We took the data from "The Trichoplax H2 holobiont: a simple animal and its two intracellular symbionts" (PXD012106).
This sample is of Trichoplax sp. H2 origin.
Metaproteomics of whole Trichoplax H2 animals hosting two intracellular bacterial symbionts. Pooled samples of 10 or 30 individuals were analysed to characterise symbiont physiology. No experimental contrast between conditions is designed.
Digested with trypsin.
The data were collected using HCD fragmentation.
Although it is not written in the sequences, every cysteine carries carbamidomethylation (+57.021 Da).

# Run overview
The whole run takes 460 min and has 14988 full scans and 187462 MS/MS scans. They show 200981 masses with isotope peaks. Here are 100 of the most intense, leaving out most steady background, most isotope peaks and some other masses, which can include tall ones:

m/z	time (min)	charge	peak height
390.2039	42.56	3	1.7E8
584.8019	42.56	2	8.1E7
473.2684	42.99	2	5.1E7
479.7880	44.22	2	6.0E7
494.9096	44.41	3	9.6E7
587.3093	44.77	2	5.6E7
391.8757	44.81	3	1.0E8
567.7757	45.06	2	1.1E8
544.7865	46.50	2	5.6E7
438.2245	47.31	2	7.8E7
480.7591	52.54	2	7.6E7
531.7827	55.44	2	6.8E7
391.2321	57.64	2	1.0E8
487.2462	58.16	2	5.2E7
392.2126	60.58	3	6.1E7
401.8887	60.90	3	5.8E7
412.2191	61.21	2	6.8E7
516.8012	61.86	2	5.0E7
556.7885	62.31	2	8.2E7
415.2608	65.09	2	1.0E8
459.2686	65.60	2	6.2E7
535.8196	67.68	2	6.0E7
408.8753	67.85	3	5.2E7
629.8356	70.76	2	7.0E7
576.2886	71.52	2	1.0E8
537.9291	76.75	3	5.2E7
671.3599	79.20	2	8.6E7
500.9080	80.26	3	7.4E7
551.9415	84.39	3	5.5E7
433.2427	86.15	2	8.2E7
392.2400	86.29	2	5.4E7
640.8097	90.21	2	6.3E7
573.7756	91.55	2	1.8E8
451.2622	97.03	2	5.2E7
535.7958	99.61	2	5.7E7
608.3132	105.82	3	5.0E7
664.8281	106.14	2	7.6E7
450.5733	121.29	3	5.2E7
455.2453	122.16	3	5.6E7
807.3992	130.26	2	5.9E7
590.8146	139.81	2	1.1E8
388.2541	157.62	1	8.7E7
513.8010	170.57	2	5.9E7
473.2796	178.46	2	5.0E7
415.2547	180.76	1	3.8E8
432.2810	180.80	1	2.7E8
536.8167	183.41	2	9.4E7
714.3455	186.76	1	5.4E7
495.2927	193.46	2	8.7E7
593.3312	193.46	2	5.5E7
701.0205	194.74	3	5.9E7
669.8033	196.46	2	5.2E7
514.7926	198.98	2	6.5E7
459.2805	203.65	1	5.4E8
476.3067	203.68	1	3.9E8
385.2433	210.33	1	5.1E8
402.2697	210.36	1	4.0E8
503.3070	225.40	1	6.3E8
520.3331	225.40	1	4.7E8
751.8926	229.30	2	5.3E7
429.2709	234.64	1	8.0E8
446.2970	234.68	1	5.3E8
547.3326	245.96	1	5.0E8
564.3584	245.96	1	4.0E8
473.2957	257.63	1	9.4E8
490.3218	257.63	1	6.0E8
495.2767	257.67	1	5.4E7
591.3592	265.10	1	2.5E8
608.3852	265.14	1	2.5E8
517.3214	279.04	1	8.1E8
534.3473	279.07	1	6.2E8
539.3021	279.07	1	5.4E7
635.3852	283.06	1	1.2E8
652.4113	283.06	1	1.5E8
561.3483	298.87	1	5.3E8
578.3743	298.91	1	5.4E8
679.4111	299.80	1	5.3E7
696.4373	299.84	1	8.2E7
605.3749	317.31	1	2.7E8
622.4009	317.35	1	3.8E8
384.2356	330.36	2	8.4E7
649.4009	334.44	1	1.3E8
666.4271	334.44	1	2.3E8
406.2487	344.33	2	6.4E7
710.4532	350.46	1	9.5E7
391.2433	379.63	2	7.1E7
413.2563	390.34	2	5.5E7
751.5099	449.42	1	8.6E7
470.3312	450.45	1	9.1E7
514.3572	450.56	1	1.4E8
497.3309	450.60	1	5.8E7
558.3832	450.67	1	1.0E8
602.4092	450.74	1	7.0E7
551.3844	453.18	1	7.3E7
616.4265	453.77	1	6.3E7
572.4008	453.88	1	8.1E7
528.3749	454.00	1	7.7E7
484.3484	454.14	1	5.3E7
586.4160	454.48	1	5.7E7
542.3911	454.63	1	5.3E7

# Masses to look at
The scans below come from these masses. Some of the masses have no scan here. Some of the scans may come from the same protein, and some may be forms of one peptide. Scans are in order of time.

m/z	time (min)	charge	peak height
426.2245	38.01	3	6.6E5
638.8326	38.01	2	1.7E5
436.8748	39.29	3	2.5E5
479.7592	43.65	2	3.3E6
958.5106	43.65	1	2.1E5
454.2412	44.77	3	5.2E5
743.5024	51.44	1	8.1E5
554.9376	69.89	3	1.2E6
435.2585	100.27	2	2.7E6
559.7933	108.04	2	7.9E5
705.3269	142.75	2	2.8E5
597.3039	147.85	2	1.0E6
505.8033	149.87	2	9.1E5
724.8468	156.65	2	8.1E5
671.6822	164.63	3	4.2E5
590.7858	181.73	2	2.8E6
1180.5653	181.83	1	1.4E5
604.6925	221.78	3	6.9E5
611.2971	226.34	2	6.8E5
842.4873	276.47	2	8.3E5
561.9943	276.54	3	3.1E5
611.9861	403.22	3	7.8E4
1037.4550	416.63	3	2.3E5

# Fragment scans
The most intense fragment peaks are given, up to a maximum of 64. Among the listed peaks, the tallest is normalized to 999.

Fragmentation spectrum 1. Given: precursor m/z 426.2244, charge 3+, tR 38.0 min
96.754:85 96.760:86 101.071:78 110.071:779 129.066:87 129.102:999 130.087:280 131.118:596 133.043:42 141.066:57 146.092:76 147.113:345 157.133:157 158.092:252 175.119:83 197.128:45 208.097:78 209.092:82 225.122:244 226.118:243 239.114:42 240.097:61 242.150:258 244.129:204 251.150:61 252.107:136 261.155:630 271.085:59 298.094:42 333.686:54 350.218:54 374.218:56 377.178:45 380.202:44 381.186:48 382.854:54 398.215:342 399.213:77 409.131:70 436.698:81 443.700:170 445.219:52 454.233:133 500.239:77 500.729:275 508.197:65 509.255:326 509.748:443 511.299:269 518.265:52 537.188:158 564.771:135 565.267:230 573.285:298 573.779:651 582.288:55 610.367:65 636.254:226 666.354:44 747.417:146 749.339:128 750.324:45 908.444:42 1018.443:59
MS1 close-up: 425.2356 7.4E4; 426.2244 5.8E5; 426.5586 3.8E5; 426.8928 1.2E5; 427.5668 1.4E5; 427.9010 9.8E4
Fragment annotation: 129.102 (y1-H2O), 110.071 (immonium H), 573.779 (y9-NH3^2), 261.155 (y2), 509.748 (y8-NH3^2), 147.113 (y1), 398.215 (y3), 130.087 (y1-NH3), 511.299 (y4), 242.150 (b2), 225.122 (b2-NH3), 244.129 (y2-NH3), 747.417 (y6), 252.107 (int. HN), 454.233 (y7^2), 749.339 (b6-NH3), 101.071 (immonium Q), 500.239 (b8-NH3^2), 610.367 (y5), 251.150 (int. LH), 374.218 (y6^2), 582.288 (y9^2), 350.218 (int. HVL), 518.265 (y8^2), 381.186 (y3-NH3), 380.202 (y3-H2O), 133.043 (immonium C(cam)), 298.094 (int. CH)
Best match: IQQCHVLHNK
Assignment confidence: 99%
Source protein: Large ribosomal subunit protein uL3m (TRIADDRAFT_3973, B3RVX6, Trichoplax adhaerens)

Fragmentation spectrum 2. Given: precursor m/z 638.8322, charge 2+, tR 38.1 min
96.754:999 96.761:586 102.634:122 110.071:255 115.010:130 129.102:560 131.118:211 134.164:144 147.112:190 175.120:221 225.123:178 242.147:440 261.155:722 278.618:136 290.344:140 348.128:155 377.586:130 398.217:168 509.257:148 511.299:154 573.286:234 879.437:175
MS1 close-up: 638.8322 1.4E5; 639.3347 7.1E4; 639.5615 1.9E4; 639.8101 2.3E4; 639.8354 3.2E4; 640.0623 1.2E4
Same neutral mass as scan 1, at another charge and at about the same time. Recurring here: scan 1's b2, y1, y2, y3 and y4.
Fragment annotation: 261.155 (y2), 129.102 (y1-H2O), 242.147 (b2), 110.071 (immonium H), 147.112 (y1), 225.123 (b2-NH3), 879.437 (b7), 398.217 (y3), 511.299 (y4)
Best match: IQQCHVLHNK
Assignment confidence: 99%
Source protein: Large ribosomal subunit protein uL3m (TRIADDRAFT_3973, B3RVX6, Trichoplax adhaerens)

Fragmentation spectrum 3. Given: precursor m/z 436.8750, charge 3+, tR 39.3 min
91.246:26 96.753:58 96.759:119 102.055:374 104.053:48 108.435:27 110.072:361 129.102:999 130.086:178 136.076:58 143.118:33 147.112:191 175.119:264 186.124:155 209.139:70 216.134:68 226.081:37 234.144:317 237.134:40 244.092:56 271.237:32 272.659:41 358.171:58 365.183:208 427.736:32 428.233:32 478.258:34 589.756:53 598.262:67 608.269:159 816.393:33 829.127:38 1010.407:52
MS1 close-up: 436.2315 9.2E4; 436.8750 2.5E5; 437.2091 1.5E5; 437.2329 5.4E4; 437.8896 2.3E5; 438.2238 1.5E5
Fragment annotation: 129.102 (y1-H2O), 102.055 (immonium E), 234.144 (y2), 365.183 (y3), 147.112 (y1), 130.086 (y1-NH3), 608.269 (y5), 216.134 (y2-H2O), 598.262 (y11^2), 358.171 (int. GKGD), 589.756 (y11-NH3^2), 1010.407 (y9), 104.053 (immonium M), 143.118 (a2)
Best match: LGKGDTENEMSK
Assignment confidence: 98%
Source protein: Dynein axonemal assembly factor 5 TPR repeats domain-containing protein (TRIADDRAFT_51538, B3RJP4, Trichoplax adhaerens)

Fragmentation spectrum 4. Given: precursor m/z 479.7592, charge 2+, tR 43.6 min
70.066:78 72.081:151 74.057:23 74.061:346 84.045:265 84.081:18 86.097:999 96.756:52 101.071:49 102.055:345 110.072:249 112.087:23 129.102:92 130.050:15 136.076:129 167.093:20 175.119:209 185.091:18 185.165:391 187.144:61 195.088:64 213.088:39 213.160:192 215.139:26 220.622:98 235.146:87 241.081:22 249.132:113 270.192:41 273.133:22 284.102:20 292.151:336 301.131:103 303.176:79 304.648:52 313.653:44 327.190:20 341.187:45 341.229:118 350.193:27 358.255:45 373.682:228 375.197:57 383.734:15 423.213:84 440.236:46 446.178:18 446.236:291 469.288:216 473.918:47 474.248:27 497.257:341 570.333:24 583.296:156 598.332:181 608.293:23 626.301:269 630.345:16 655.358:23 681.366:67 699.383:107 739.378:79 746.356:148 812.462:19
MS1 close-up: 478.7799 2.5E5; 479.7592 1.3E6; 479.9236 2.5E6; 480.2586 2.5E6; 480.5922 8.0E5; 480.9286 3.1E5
Fragment annotation: 86.097 (immonium L/I), 185.165 (a2), 102.055 (immonium E), 292.151 (y5^2), 446.236 (y4), 84.045 (immonium E-H2O), 110.072 (immonium H), 373.682 (y6^2), 175.119 (y1), 213.160 (b2), 583.296 (y5), 72.081 (immonium V), 746.356 (y6), 136.076 (immonium Y), 301.131 (int. YH), 423.213 (y7^2), 375.197 (y3), 655.358 (b6), 112.087 (immonium R-NH3), 273.133 (int. YH-CO)
Best match: LVYHAAER
Assignment confidence: 99%
Source protein: acetyl-CoA C-acyltransferase (TRIADDRAFT_50073, B3RSZ4, Trichoplax adhaerens)
Probably co-isolated: RIAQETLEGHQR, charge 3, m/z 479.92; its peaks: 270.192 (b2), 303.176 (y2), 341.229 (b3), 440.236 (y3), 469.288 (b4), 497.257 (y4), 598.332 (b5), 626.301 (y5), 699.383 (b6), 812.462 (b7)

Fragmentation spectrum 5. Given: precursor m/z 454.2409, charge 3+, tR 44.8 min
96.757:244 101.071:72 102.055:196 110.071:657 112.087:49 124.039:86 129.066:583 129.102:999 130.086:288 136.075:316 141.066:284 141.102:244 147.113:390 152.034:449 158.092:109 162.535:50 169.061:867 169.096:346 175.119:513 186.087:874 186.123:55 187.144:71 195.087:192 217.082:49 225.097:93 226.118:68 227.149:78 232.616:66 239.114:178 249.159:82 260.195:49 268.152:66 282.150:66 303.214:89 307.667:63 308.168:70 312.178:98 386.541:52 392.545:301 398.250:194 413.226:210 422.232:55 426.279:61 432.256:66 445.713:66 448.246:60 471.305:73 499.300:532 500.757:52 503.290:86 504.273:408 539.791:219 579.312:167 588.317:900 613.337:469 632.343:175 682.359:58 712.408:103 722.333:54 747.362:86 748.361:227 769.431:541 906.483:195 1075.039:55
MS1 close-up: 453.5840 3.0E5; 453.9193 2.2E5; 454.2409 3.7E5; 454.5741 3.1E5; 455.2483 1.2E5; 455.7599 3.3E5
Fragment annotation: 588.317 (y11^2), 186.087 (b2), 169.061 (b2-NH3), 110.071 (immonium H), 769.431 (y7), 175.119 (y1), 613.337 (y5), 504.273 (y9^2), 169.096 (int. PA), 392.545 (y11^3), 141.102 (int. PA-CO), 539.791 (y10^2), 413.226 (y3), 906.483 (y8), 195.087 (int. HG), 239.114 (int. TH), 579.312 (y11-H2O^2), 158.092 (a2), 712.408 (y6), 312.178 (y2), 101.071 (immonium Q), 226.118 (int. QP), 112.087 (immonium R-NH3)
Best match: GQPATHGVSLTHR
Assignment confidence: 99%
Source protein: Large ribosomal subunit protein uL3m (TRIADDRAFT_3973, B3RVX6, Trichoplax adhaerens)

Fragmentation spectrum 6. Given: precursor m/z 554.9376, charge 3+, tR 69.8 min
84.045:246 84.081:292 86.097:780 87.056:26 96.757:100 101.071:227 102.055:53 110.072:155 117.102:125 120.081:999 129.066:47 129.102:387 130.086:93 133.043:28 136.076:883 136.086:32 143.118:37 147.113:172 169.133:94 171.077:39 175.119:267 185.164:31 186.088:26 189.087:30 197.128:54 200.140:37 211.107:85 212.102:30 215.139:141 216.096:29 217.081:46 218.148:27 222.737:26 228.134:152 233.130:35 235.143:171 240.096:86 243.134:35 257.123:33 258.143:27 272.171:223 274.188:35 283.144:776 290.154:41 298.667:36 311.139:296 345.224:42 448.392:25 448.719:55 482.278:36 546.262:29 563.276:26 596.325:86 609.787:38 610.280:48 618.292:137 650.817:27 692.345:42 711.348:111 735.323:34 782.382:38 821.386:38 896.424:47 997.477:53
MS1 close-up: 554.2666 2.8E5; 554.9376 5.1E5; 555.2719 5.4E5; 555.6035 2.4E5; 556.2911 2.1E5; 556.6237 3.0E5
Fragment annotation: 120.081 (immonium F), 136.076 (immonium Y), 283.144 (a2), 311.139 (b2), 175.119 (y1), 84.045 (immonium Q-NH3), 101.071 (immonium Q), 110.072 (immonium H), 228.134 (int. VQ), 618.292 (y11-H2O^2), 711.348 (y6), 596.325 (y5), 448.719 (y8^2), 997.477 (y9), 896.424 (y8), 345.224 (y3), 290.154 (y5-NH3^2), 782.382 (y7), 200.140 (int. VQ-CO), 482.278 (y4), 298.667 (y5^2), 274.188 (y2), 233.130 (y4-NH3^2), 257.123 (int. QQ), 216.096 (int. TN), 186.088 (int. NA), 563.276 (y10^2), 87.056 (immonium N)
Best match: FYVQQTNADNHAVR
Assignment confidence: 99%
Source protein: Dynein axonemal assembly factor 5 TPR repeats domain-containing protein (TRIADDRAFT_51538, B3RJP4, Trichoplax adhaerens)

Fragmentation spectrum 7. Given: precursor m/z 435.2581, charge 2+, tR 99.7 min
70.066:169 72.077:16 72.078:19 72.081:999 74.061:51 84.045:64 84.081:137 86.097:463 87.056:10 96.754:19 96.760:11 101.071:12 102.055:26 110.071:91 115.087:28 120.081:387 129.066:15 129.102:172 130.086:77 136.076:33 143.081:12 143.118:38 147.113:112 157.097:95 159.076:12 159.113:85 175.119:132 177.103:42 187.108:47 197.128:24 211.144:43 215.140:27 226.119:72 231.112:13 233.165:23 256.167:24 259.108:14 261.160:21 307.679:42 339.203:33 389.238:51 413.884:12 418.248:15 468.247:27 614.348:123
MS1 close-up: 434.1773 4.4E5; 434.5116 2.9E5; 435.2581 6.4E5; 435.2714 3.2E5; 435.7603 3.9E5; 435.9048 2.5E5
Fragment annotation: 72.081 (immonium V), 86.097 (immonium L/I), 129.102 (a2), 70.066 (immonium P), 84.081 (immonium K-NH3), 614.348 (y5), 147.113 (y1), 157.097 (b2), 130.086 (y1-NH3), 226.119 (int. PQ), 84.045 (immonium E-H2O), 389.238 (y3), 307.679 (y5^2), 339.203 (int. PQL), 468.247 (int. PQLE), 102.055 (immonium E), 197.128 (int. VP), 256.167 (b3), 101.071 (immonium Q)
Best match: VGVPQLEK
Assignment confidence: 85%
Source protein: acetyl-CoA C-acyltransferase (TRIADDRAFT_50073, B3RSZ4, Trichoplax adhaerens)

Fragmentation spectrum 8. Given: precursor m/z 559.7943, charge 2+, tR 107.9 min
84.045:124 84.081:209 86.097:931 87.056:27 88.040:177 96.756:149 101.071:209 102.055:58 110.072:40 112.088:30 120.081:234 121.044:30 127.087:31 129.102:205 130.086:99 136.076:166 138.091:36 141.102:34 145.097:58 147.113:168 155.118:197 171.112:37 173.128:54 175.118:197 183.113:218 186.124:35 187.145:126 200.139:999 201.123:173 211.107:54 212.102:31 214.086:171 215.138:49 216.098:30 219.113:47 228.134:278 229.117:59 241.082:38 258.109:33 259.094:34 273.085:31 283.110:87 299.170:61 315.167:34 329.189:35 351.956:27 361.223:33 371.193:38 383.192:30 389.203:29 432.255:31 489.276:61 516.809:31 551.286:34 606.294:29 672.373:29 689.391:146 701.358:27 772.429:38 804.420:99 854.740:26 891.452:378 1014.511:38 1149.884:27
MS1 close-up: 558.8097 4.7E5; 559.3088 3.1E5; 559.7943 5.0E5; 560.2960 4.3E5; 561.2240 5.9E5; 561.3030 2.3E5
Fragment annotation: 200.139 (a2), 86.097 (immonium L/I), 891.452 (y8), 228.134 (b2), 183.113 (int. LS-H2O), 101.071 (immonium Q), 175.118 (y1), 88.040 (immonium D), 201.123 (int. LS), 689.391 (y6), 84.045 (immonium Q-NH3), 804.420 (y7), 489.276 (y4), 211.107 (b2-NH3), 173.128 (int. LS-CO), 315.167 (b3), 551.286 (precursor-NH3^2), 361.223 (y3), 216.098 (int. QS), 112.088 (immonium R-NH3), 672.373 (y6-NH3), 87.056 (a1)
Best match: NLSDSIQSVR
Assignment confidence: 99%
Source protein: Dynein axonemal assembly factor 5 TPR repeats domain-containing protein (TRIADDRAFT_51538, B3RJP4, Trichoplax adhaerens)

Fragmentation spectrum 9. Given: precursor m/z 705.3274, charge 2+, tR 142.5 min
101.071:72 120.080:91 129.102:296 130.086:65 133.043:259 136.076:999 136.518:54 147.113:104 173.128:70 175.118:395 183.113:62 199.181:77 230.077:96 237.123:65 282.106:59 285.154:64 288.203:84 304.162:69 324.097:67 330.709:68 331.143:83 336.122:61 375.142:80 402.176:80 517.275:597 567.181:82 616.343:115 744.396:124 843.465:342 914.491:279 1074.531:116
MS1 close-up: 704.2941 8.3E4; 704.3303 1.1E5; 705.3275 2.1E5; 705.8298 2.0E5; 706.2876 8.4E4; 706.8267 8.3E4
Fragment annotation: 136.076 (immonium Y), 517.275 (y5), 175.118 (y1), 843.465 (y8), 914.491 (y9), 133.043 (immonium C(cam)), 744.396 (y7), 1074.531 (y10), 616.343 (y6), 331.143 (int. CAV), 567.181 (b5), 101.071 (immonium Q), 324.097 (int. YC), 285.154 (int. QVG), 336.122 (b3)
Best match: DGYCAVQVGAVDR
Assignment confidence: 99%
Source protein: Large ribosomal subunit protein uL3m (TRIADDRAFT_3973, B3RVX6, Trichoplax adhaerens)

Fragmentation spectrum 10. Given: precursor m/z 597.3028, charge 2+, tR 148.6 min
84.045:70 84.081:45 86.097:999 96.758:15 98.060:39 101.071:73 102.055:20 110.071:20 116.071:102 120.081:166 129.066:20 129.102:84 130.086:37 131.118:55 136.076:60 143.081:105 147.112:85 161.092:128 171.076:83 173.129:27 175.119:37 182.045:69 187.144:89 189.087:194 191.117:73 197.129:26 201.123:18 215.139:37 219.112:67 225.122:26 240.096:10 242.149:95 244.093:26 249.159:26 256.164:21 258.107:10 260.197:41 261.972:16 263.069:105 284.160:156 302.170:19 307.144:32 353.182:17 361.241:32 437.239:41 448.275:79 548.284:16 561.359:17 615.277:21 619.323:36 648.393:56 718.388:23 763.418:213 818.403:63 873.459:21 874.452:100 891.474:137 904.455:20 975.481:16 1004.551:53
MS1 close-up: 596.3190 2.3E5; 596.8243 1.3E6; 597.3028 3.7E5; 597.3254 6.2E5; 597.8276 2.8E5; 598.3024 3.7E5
Fragment annotation: 86.097 (immonium L/I), 120.081 (immonium F), 242.149 (int. GAL), 147.112 (y1), 129.102 (y1-H2O), 191.117 (a2), 84.045 (immonium E-H2O), 219.112 (b2), 84.081 (immonium K-NH3), 130.086 (y1-NH3), 619.323 (y6), 307.144 (y2), 718.388 (y7), 102.055 (immonium E), 904.455 (y9), 548.284 (y5), 975.481 (y10), 240.096 (int. AGE-H2O), 258.107 (int. AGE)
Best match: FAAGEVAGALCK
Assignment confidence: 99%
Source protein: Dynein axonemal assembly factor 5 TPR repeats domain-containing protein (TRIADDRAFT_51538, B3RJP4, Trichoplax adhaerens)
Probably co-isolated: STIQDSLSTLK, charge 2, m/z 596.82; its peaks: 189.087 (b2), 260.197 (y2), 302.170 (b3), 361.241 (y3), 448.275 (y4), 561.359 (y5), 648.393 (y6), 763.418 (y7), 891.474 (y8)

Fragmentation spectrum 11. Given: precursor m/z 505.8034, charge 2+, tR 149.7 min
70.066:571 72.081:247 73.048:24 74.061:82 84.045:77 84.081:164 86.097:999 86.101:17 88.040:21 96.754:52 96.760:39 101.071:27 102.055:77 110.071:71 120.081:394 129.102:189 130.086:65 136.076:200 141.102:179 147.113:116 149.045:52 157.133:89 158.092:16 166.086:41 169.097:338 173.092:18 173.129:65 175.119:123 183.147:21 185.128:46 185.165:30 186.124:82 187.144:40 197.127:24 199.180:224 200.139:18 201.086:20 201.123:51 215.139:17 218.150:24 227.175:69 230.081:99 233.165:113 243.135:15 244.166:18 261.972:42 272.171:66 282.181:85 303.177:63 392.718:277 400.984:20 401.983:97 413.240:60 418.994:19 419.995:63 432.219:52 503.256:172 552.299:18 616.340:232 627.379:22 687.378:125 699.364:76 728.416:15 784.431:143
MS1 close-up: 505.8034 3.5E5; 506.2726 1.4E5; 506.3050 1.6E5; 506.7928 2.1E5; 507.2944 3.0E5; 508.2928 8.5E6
Fragment annotation: 86.097 (immonium L/I), 70.066 (immonium P), 169.097 (int. PA), 392.718 (y8^2), 616.340 (y6), 199.180 (a2), 141.102 (int. PA-CO), 503.256 (y5), 784.431 (y8), 687.378 (y7), 175.119 (y1), 157.133 (int. AI-CO), 282.181 (int. LPA), 84.045 (immonium E-H2O), 102.055 (immonium E), 227.175 (b2), 303.177 (y3), 432.219 (y4), 185.128 (int. AI), 201.086 (int. AE), 173.092 (int. AE-CO), 158.092 (y1-NH3)
Best match: LLPAIAEAGR
Assignment confidence: 99%
Source protein: Dynein axonemal assembly factor 5 TPR repeats domain-containing protein (TRIADDRAFT_51538, B3RJP4, Trichoplax adhaerens)

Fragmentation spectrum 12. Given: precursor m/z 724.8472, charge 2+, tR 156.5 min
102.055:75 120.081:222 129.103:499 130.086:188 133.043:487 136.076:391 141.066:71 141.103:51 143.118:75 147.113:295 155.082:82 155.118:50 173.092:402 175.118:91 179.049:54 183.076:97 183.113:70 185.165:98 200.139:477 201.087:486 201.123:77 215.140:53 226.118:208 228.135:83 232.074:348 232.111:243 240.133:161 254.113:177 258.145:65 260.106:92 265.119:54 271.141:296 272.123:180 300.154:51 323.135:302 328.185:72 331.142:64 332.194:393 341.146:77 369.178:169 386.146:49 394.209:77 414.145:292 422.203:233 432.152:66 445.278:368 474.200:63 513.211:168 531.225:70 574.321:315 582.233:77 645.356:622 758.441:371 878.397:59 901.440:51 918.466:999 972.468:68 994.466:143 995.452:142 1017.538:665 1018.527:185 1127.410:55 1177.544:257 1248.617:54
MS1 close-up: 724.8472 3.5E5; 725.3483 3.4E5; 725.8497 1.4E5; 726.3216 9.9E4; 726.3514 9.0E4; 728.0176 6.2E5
Fragment annotation: 918.466 (y8), 1017.538 (y9), 645.356 (y6), 129.103 (y1-H2O), 133.043 (immonium C(cam)), 201.087 (b2), 173.092 (a2), 332.194 (y3), 758.441 (y7), 445.278 (y4), 232.074 (int. AC), 574.321 (y5), 147.113 (y1), 414.145 (b4-H2O), 232.111 (int. CV-CO), 130.086 (y1-NH3), 272.123 (b3), 254.113 (b3-H2O), 513.211 (b5-H2O), 183.076 (b2-H2O), 260.106 (int. CV), 102.055 (a1), 531.225 (b5), 432.152 (b4), 258.145 (y2-NH3), 331.142 (int. ACV), 474.200 (int. CIAE), 1248.617 (y11), 901.440 (y8-NH3), 300.154 (int. ELG)
Best match: EAACVCIAELGQK
Assignment confidence: 99%
Source protein: Dynein axonemal assembly factor 5 TPR repeats domain-containing protein (TRIADDRAFT_51538, B3RJP4, Trichoplax adhaerens)

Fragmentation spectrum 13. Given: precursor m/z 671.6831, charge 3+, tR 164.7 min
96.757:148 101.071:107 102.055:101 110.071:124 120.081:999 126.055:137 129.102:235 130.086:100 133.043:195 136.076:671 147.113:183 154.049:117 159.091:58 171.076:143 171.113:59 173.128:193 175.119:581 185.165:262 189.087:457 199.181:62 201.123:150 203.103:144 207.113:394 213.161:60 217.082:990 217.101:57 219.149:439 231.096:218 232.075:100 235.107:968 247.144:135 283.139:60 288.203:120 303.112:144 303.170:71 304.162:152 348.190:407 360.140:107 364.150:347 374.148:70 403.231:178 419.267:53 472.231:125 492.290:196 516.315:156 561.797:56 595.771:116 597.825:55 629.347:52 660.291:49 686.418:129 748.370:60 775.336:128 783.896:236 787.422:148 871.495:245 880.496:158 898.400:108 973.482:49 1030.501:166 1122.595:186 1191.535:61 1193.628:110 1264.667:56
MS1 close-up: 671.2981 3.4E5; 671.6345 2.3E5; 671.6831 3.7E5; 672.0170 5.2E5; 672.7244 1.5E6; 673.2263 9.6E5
Fragment annotation: 235.107 (b2), 136.076 (immonium Y), 175.119 (y1), 348.190 (b3), 207.113 (a2), 783.896 (y16^2), 133.043 (immonium C(cam)), 1122.595 (y11), 403.231 (y3), 880.496 (y8), 516.315 (y4), 304.162 (y2), 303.112 (int. AAC), 686.418 (y6), 110.071 (immonium H), 1193.628 (y12), 101.071 (immonium Q), 102.055 (immonium E), 374.148 (int. AACA), 748.370 (y15^2), 217.101 (b2-H2O), 561.797 (y11^2), 1264.667 (y13)
Best match: YALVAACAAGGQGHGIIVER
Assignment confidence: 99%
Source protein: acetyl-CoA C-acyltransferase (TRIADDRAFT_50073, B3RSZ4, Trichoplax adhaerens)
Probably co-isolated: SEFVTEECGGEGTHGFLR, charge 3, m/z 671.30; its peaks: 217.082 (b2), 288.203 (y2), 364.150 (b3), 492.290 (y4), 629.347 (y5), 787.422 (y7), 973.482 (y9), 1030.501 (y10)

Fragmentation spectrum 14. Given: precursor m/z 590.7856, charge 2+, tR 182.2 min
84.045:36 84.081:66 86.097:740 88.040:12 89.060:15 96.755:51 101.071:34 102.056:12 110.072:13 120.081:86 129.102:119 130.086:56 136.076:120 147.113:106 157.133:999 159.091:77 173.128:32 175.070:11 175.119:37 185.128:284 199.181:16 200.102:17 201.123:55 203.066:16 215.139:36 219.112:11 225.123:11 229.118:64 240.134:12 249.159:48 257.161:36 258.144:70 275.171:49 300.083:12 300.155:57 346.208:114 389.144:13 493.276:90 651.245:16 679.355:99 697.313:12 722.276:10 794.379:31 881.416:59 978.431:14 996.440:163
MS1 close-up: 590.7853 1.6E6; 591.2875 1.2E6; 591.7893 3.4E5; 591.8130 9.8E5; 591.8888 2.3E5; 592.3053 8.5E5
Fragment annotation: 157.133 (a2), 86.097 (immonium L/I), 185.128 (b2), 996.440 (y8), 129.102 (y1-H2O), 346.208 (y3), 147.113 (y1), 679.355 (y5), 493.276 (y4), 120.081 (immonium F), 159.091 (immonium W), 258.144 (y2-NH3), 84.081 (immonium K-NH3), 229.118 (int. LD), 881.416 (y7), 300.155 (b3), 130.086 (y1-NH3), 201.123 (int. LD-CO), 275.171 (y2), 257.161 (y2-H2O), 84.045 (immonium Q-NH3), 101.071 (immonium Q), 794.379 (y6), 200.102 (int. AQ), 203.066 (int. DS), 978.431 (y8-H2O), 389.144 (int. SDW), 88.040 (immonium D), 219.112 (int. FA), 175.070 (int. DS-CO)
Best match: ALDSDWFAQK
Assignment confidence: 99%
Source protein: acetyl-CoA C-acyltransferase (TRIADDRAFT_50073, B3RSZ4, Trichoplax adhaerens)

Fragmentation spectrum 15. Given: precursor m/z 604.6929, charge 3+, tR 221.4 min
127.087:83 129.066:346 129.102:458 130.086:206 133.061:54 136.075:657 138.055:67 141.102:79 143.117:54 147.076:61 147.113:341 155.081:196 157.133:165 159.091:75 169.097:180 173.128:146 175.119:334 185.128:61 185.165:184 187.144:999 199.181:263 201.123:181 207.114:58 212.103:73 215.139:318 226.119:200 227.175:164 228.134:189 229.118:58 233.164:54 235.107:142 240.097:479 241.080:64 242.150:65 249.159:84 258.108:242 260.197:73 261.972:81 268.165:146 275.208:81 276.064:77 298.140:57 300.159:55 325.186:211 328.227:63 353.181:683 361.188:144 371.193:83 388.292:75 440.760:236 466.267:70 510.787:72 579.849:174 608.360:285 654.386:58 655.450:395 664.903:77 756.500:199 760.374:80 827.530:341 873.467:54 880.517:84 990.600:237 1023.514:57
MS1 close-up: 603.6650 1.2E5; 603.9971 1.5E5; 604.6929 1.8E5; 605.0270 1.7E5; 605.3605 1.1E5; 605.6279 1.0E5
Fragment annotation: 353.181 (b3-H2O), 136.075 (immonium Y), 240.097 (b2-H2O), 129.102 (y1-H2O), 655.450 (y6), 827.530 (y8), 147.113 (y1), 608.360 (y12^2), 199.181 (int. LL-CO), 258.108 (b2), 990.600 (y9), 130.086 (y1-NH3), 226.119 (int. GPA), 756.500 (y7), 155.081 (int. GP), 169.097 (int. PA), 579.849 (y11^2), 227.175 (int. LL), 268.165 (int. LGP), 235.107 (int. AY), 371.193 (b3), 127.087 (int. GP-CO), 275.208 (y2), 141.102 (int. PA-CO), 664.903 (y13^2), 388.292 (y3), 466.267 (b4-H2O), 242.150 (int. QL), 241.080 (b2-NH3), 328.227 (y6^2), 207.114 (int. AY-CO), 654.386 (b6)
Best match: EQLLLGPAYATPAVLKK
Assignment confidence: 99%
Source protein: acetyl-CoA C-acyltransferase (TRIADDRAFT_50073, B3RSZ4, Trichoplax adhaerens)

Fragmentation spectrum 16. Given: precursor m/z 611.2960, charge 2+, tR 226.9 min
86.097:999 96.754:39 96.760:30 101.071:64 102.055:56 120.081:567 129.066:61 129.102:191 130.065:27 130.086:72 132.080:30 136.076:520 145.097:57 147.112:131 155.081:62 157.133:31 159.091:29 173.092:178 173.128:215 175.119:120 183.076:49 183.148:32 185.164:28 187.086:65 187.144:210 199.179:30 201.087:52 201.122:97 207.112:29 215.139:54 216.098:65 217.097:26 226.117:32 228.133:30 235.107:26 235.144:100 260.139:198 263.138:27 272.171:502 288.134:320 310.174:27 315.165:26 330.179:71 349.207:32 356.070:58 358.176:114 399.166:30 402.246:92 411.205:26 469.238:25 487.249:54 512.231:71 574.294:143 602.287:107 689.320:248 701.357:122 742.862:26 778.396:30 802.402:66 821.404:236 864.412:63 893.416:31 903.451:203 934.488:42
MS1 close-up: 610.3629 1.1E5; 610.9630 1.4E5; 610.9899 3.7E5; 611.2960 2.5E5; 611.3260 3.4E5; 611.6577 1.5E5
Fragment annotation: 120.081 (immonium F), 136.076 (immonium Y), 272.171 (y2), 701.357 (y6), 175.119 (y1), 358.176 (b3), 602.287 (y5), 330.179 (a3), 101.071 (immonium Q), 864.412 (y7), 315.165 (int. VSQ)
Best match: [Gln->pyro-Glu]-QFVYVSQDPR
Assignment confidence: 90%
Source protein: acetyl-CoA C-acyltransferase (TRIADDRAFT_50073, B3RSZ4, Trichoplax adhaerens)
Probably co-isolated: ATTNVVQTITIDGDNIR, charge 3, m/z 610.99; its peaks: 173.092 (b2), 402.246 (y3), 487.249 (b5), 574.294 (y5), 689.320 (y6), 802.402 (y7), 903.451 (y8)

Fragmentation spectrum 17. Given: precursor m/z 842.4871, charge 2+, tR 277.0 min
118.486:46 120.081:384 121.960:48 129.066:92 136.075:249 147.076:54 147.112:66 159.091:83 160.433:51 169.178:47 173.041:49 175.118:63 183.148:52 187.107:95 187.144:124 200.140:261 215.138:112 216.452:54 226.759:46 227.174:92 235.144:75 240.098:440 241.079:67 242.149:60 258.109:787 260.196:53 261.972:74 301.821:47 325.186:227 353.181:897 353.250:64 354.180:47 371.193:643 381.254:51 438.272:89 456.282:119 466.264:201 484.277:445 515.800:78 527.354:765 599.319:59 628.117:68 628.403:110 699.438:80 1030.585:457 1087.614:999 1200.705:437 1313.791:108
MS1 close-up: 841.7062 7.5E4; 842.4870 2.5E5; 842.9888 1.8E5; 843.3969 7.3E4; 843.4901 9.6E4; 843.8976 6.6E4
Against scan 15, the neutral mass is about 128.10 Da lighter. The peaks in common include scan 15's b2, b3 and y1. Moved by the same mass, divided by the ion's charge: scan 15's y3 to 260.196 (y2 here), y6 to 527.354 (y5 here), y7 to 628.403 (y6 here), y8 to 699.438 (y7 here), y11^2 to 515.800 (y10^2 here).
Fragment annotation: 1087.614 (y11), 353.181 (b3-H2O), 258.109 (b2), 527.354 (y5), 371.193 (b3), 1030.585 (y10), 484.277 (b4), 240.098 (b2-H2O), 1200.705 (y12), 136.075 (immonium Y), 466.264 (b4-H2O), 456.282 (a4), 628.403 (y6), 1313.791 (y13), 227.174 (int. LL), 699.438 (y7), 515.800 (y10^2), 241.079 (b2-NH3), 147.112 (y1), 242.149 (int. QL), 260.196 (y2)
Best match: EQLLLGPAYATPAVLK
Assignment confidence: 99%
Source protein: acetyl-CoA C-acyltransferase (TRIADDRAFT_50073, B3RSZ4, Trichoplax adhaerens)

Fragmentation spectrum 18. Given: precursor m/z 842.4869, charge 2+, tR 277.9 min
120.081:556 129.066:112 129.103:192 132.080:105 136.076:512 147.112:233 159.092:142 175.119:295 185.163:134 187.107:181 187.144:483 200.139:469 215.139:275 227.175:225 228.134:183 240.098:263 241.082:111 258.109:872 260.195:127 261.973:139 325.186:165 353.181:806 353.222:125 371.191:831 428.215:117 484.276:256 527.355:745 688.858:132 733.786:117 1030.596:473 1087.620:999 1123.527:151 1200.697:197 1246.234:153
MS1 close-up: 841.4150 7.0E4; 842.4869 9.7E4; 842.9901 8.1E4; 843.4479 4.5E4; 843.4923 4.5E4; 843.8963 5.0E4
Same precursor as scan 17. The peaks in common include that scan's b3, b4, y1, y2, y5, y10, y11 and y12.
Fragment annotation: 1087.620 (y11), 258.109 (b2), 371.191 (b3), 353.181 (b3-H2O), 527.355 (y5), 136.076 (immonium Y), 1030.596 (y10), 240.098 (b2-H2O), 484.276 (b4), 147.112 (y1), 227.175 (int. LL), 1200.697 (y12), 129.103 (y1-H2O), 260.195 (y2), 241.082 (b2-NH3)
Best match: EQLLLGPAYATPAVLK
Assignment confidence: 99%
Source protein: acetyl-CoA C-acyltransferase (TRIADDRAFT_50073, B3RSZ4, Trichoplax adhaerens)

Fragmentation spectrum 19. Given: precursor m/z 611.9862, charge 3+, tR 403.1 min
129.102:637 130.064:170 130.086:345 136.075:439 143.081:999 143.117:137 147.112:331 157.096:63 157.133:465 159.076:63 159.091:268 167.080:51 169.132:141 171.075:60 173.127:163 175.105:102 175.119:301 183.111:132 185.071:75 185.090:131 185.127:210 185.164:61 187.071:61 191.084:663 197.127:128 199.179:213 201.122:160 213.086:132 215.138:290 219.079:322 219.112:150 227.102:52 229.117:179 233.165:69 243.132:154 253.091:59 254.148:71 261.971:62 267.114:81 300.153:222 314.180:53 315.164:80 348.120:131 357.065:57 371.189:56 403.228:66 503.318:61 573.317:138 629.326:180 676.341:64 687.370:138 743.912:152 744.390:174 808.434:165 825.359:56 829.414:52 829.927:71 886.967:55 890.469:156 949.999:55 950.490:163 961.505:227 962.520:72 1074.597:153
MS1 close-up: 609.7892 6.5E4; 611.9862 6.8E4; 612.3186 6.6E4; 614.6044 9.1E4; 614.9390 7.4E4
Fragment annotation: 191.084 (a2), 129.102 (y1-H2O), 130.086 (y1-NH3), 147.112 (y1), 219.079 (b2), 961.505 (y8), 300.153 (int. LDA), 808.434 (y14^2), 890.469 (y7), 1074.597 (y9), 743.912 (y13^2), 687.370 (y12^2), 573.317 (y10^2), 348.120 (b3), 503.318 (y4), 371.189 (int. DALA)
Best match: SMELLDALAMQQLKDK
Assignment confidence: 99%
Source protein: Dynein axonemal assembly factor 5 TPR repeats domain-containing protein (TRIADDRAFT_51538, B3RJP4, Trichoplax adhaerens)

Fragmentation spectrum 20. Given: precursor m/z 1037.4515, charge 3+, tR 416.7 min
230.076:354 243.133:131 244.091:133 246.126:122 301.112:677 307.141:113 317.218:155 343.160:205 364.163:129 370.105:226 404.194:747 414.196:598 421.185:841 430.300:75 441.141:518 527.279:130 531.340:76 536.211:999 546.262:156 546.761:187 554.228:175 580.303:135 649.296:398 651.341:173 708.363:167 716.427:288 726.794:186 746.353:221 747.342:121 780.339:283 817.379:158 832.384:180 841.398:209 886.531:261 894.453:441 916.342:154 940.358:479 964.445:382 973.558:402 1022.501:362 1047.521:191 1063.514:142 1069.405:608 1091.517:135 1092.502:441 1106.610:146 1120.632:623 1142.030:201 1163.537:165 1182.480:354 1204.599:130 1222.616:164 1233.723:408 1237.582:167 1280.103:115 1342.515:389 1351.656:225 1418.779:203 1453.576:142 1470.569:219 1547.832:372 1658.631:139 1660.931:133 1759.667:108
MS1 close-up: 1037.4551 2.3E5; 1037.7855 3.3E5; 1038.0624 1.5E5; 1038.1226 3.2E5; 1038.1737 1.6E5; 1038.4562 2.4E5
Fragment annotation: 536.211 (y5), 421.185 (y4), 1069.405 (y9), 940.358 (y8), 1092.502 (b10-NH3), 894.453 (b8), 649.296 (y6), 1342.515 (y11), 1022.501 (b9), 1182.480 (y10), 780.339 (y7), 1351.656 (b12), 746.353 (b14-H2O^2), 1470.569 (y12), 546.761 (b10-NH3^2), 726.794 (y12-H2O^2), 651.341 (b6), 708.363 (b7), 1222.616 (b11), 546.262 (b10-H2O^2), 1658.631 (y14), 1091.517 (b10-H2O), 580.303 (b5), 243.133 (int. LE), 1204.599 (b11-H2O), 364.163 (y3), 1759.667 (y15)
Best match: ILHDTAGWQSLETGMQCLECMIDGCGK
Assignment confidence: 99%
Source protein: Dynein axonemal assembly factor 5 TPR repeats domain-containing protein (TRIADDRAFT_51538, B3RJP4, Trichoplax adhaerens)

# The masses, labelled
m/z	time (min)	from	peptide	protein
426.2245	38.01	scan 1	IQQCHVLHNK	Large ribosomal subunit protein uL3m (B3RVX6)
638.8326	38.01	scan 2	IQQCHVLHNK	Large ribosomal subunit protein uL3m (B3RVX6)
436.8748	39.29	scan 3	LGKGDTENEMSK	Dynein axonemal assembly factor 5 TPR repeats domain-containing protein (B3RJP4)
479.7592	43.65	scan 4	LVYHAAER	acetyl-CoA C-acyltransferase (B3RSZ4)
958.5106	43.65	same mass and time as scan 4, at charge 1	LVYHAAER	acetyl-CoA C-acyltransferase (B3RSZ4)
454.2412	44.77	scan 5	GQPATHGVSLTHR	Large ribosomal subunit protein uL3m (B3RVX6)
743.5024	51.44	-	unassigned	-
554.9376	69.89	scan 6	FYVQQTNADNHAVR	Dynein axonemal assembly factor 5 TPR repeats domain-containing protein (B3RJP4)
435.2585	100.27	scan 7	VGVPQLEK	acetyl-CoA C-acyltransferase (B3RSZ4)
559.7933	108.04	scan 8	NLSDSIQSVR	Dynein axonemal assembly factor 5 TPR repeats domain-containing protein (B3RJP4)
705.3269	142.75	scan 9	DGYCAVQVGAVDR	Large ribosomal subunit protein uL3m (B3RVX6)
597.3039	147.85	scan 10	FAAGEVAGALCK	Dynein axonemal assembly factor 5 TPR repeats domain-containing protein (B3RJP4)
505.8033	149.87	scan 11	LLPAIAEAGR	Dynein axonemal assembly factor 5 TPR repeats domain-containing protein (B3RJP4)
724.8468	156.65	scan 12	EAACVCIAELGQK	Dynein axonemal assembly factor 5 TPR repeats domain-containing protein (B3RJP4)
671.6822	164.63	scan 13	YALVAACAAGGQGHGIIVER	acetyl-CoA C-acyltransferase (B3RSZ4)
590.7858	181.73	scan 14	ALDSDWFAQK	acetyl-CoA C-acyltransferase (B3RSZ4)
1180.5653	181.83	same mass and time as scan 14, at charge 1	ALDSDWFAQK	acetyl-CoA C-acyltransferase (B3RSZ4)
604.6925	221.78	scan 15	EQLLLGPAYATPAVLKK	acetyl-CoA C-acyltransferase (B3RSZ4)
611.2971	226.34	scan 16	[Gln->pyro-Glu]-QFVYVSQDPR	acetyl-CoA C-acyltransferase (B3RSZ4)
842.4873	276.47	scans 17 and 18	EQLLLGPAYATPAVLK	acetyl-CoA C-acyltransferase (B3RSZ4)
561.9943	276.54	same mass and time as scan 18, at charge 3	EQLLLGPAYATPAVLK	acetyl-CoA C-acyltransferase (B3RSZ4)
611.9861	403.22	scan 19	SMELLDALAMQQLKDK	Dynein axonemal assembly factor 5 TPR repeats domain-containing protein (B3RJP4)
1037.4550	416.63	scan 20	ILHDTAGWQSLETGMQCLECMIDGCGK	Dynein axonemal assembly factor 5 TPR repeats domain-containing protein (B3RJP4)

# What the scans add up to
- Scans 1, 2, 5 and 9: 3 peptides of Large ribosomal subunit protein uL3m (TRIADDRAFT_3973, B3RVX6, Trichoplax adhaerens). These scans cover residues 42-51, 56-68 and 143-155 of its 250 residues.
- Scans 3, 6, 8, 10, 11, 12, 19 and 20: 8 peptides of Dynein axonemal assembly factor 5 TPR repeats domain-containing protein (TRIADDRAFT_51538, B3RJP4, Trichoplax adhaerens). These scans cover residues 100-111, 136-151, 176-202, 355-381, 442-451, 533-544 and 578-587 of its 653 residues.
- Scans 4, 7, 13, 14, 15, 16, 17 and 18: 7 peptides of acetyl-CoA C-acyltransferase (TRIADDRAFT_50073, B3RSZ4, Trichoplax adhaerens). These scans cover residues 290-316, 343-352, 360-367, 388-395 and 403-422 of its 426 residues.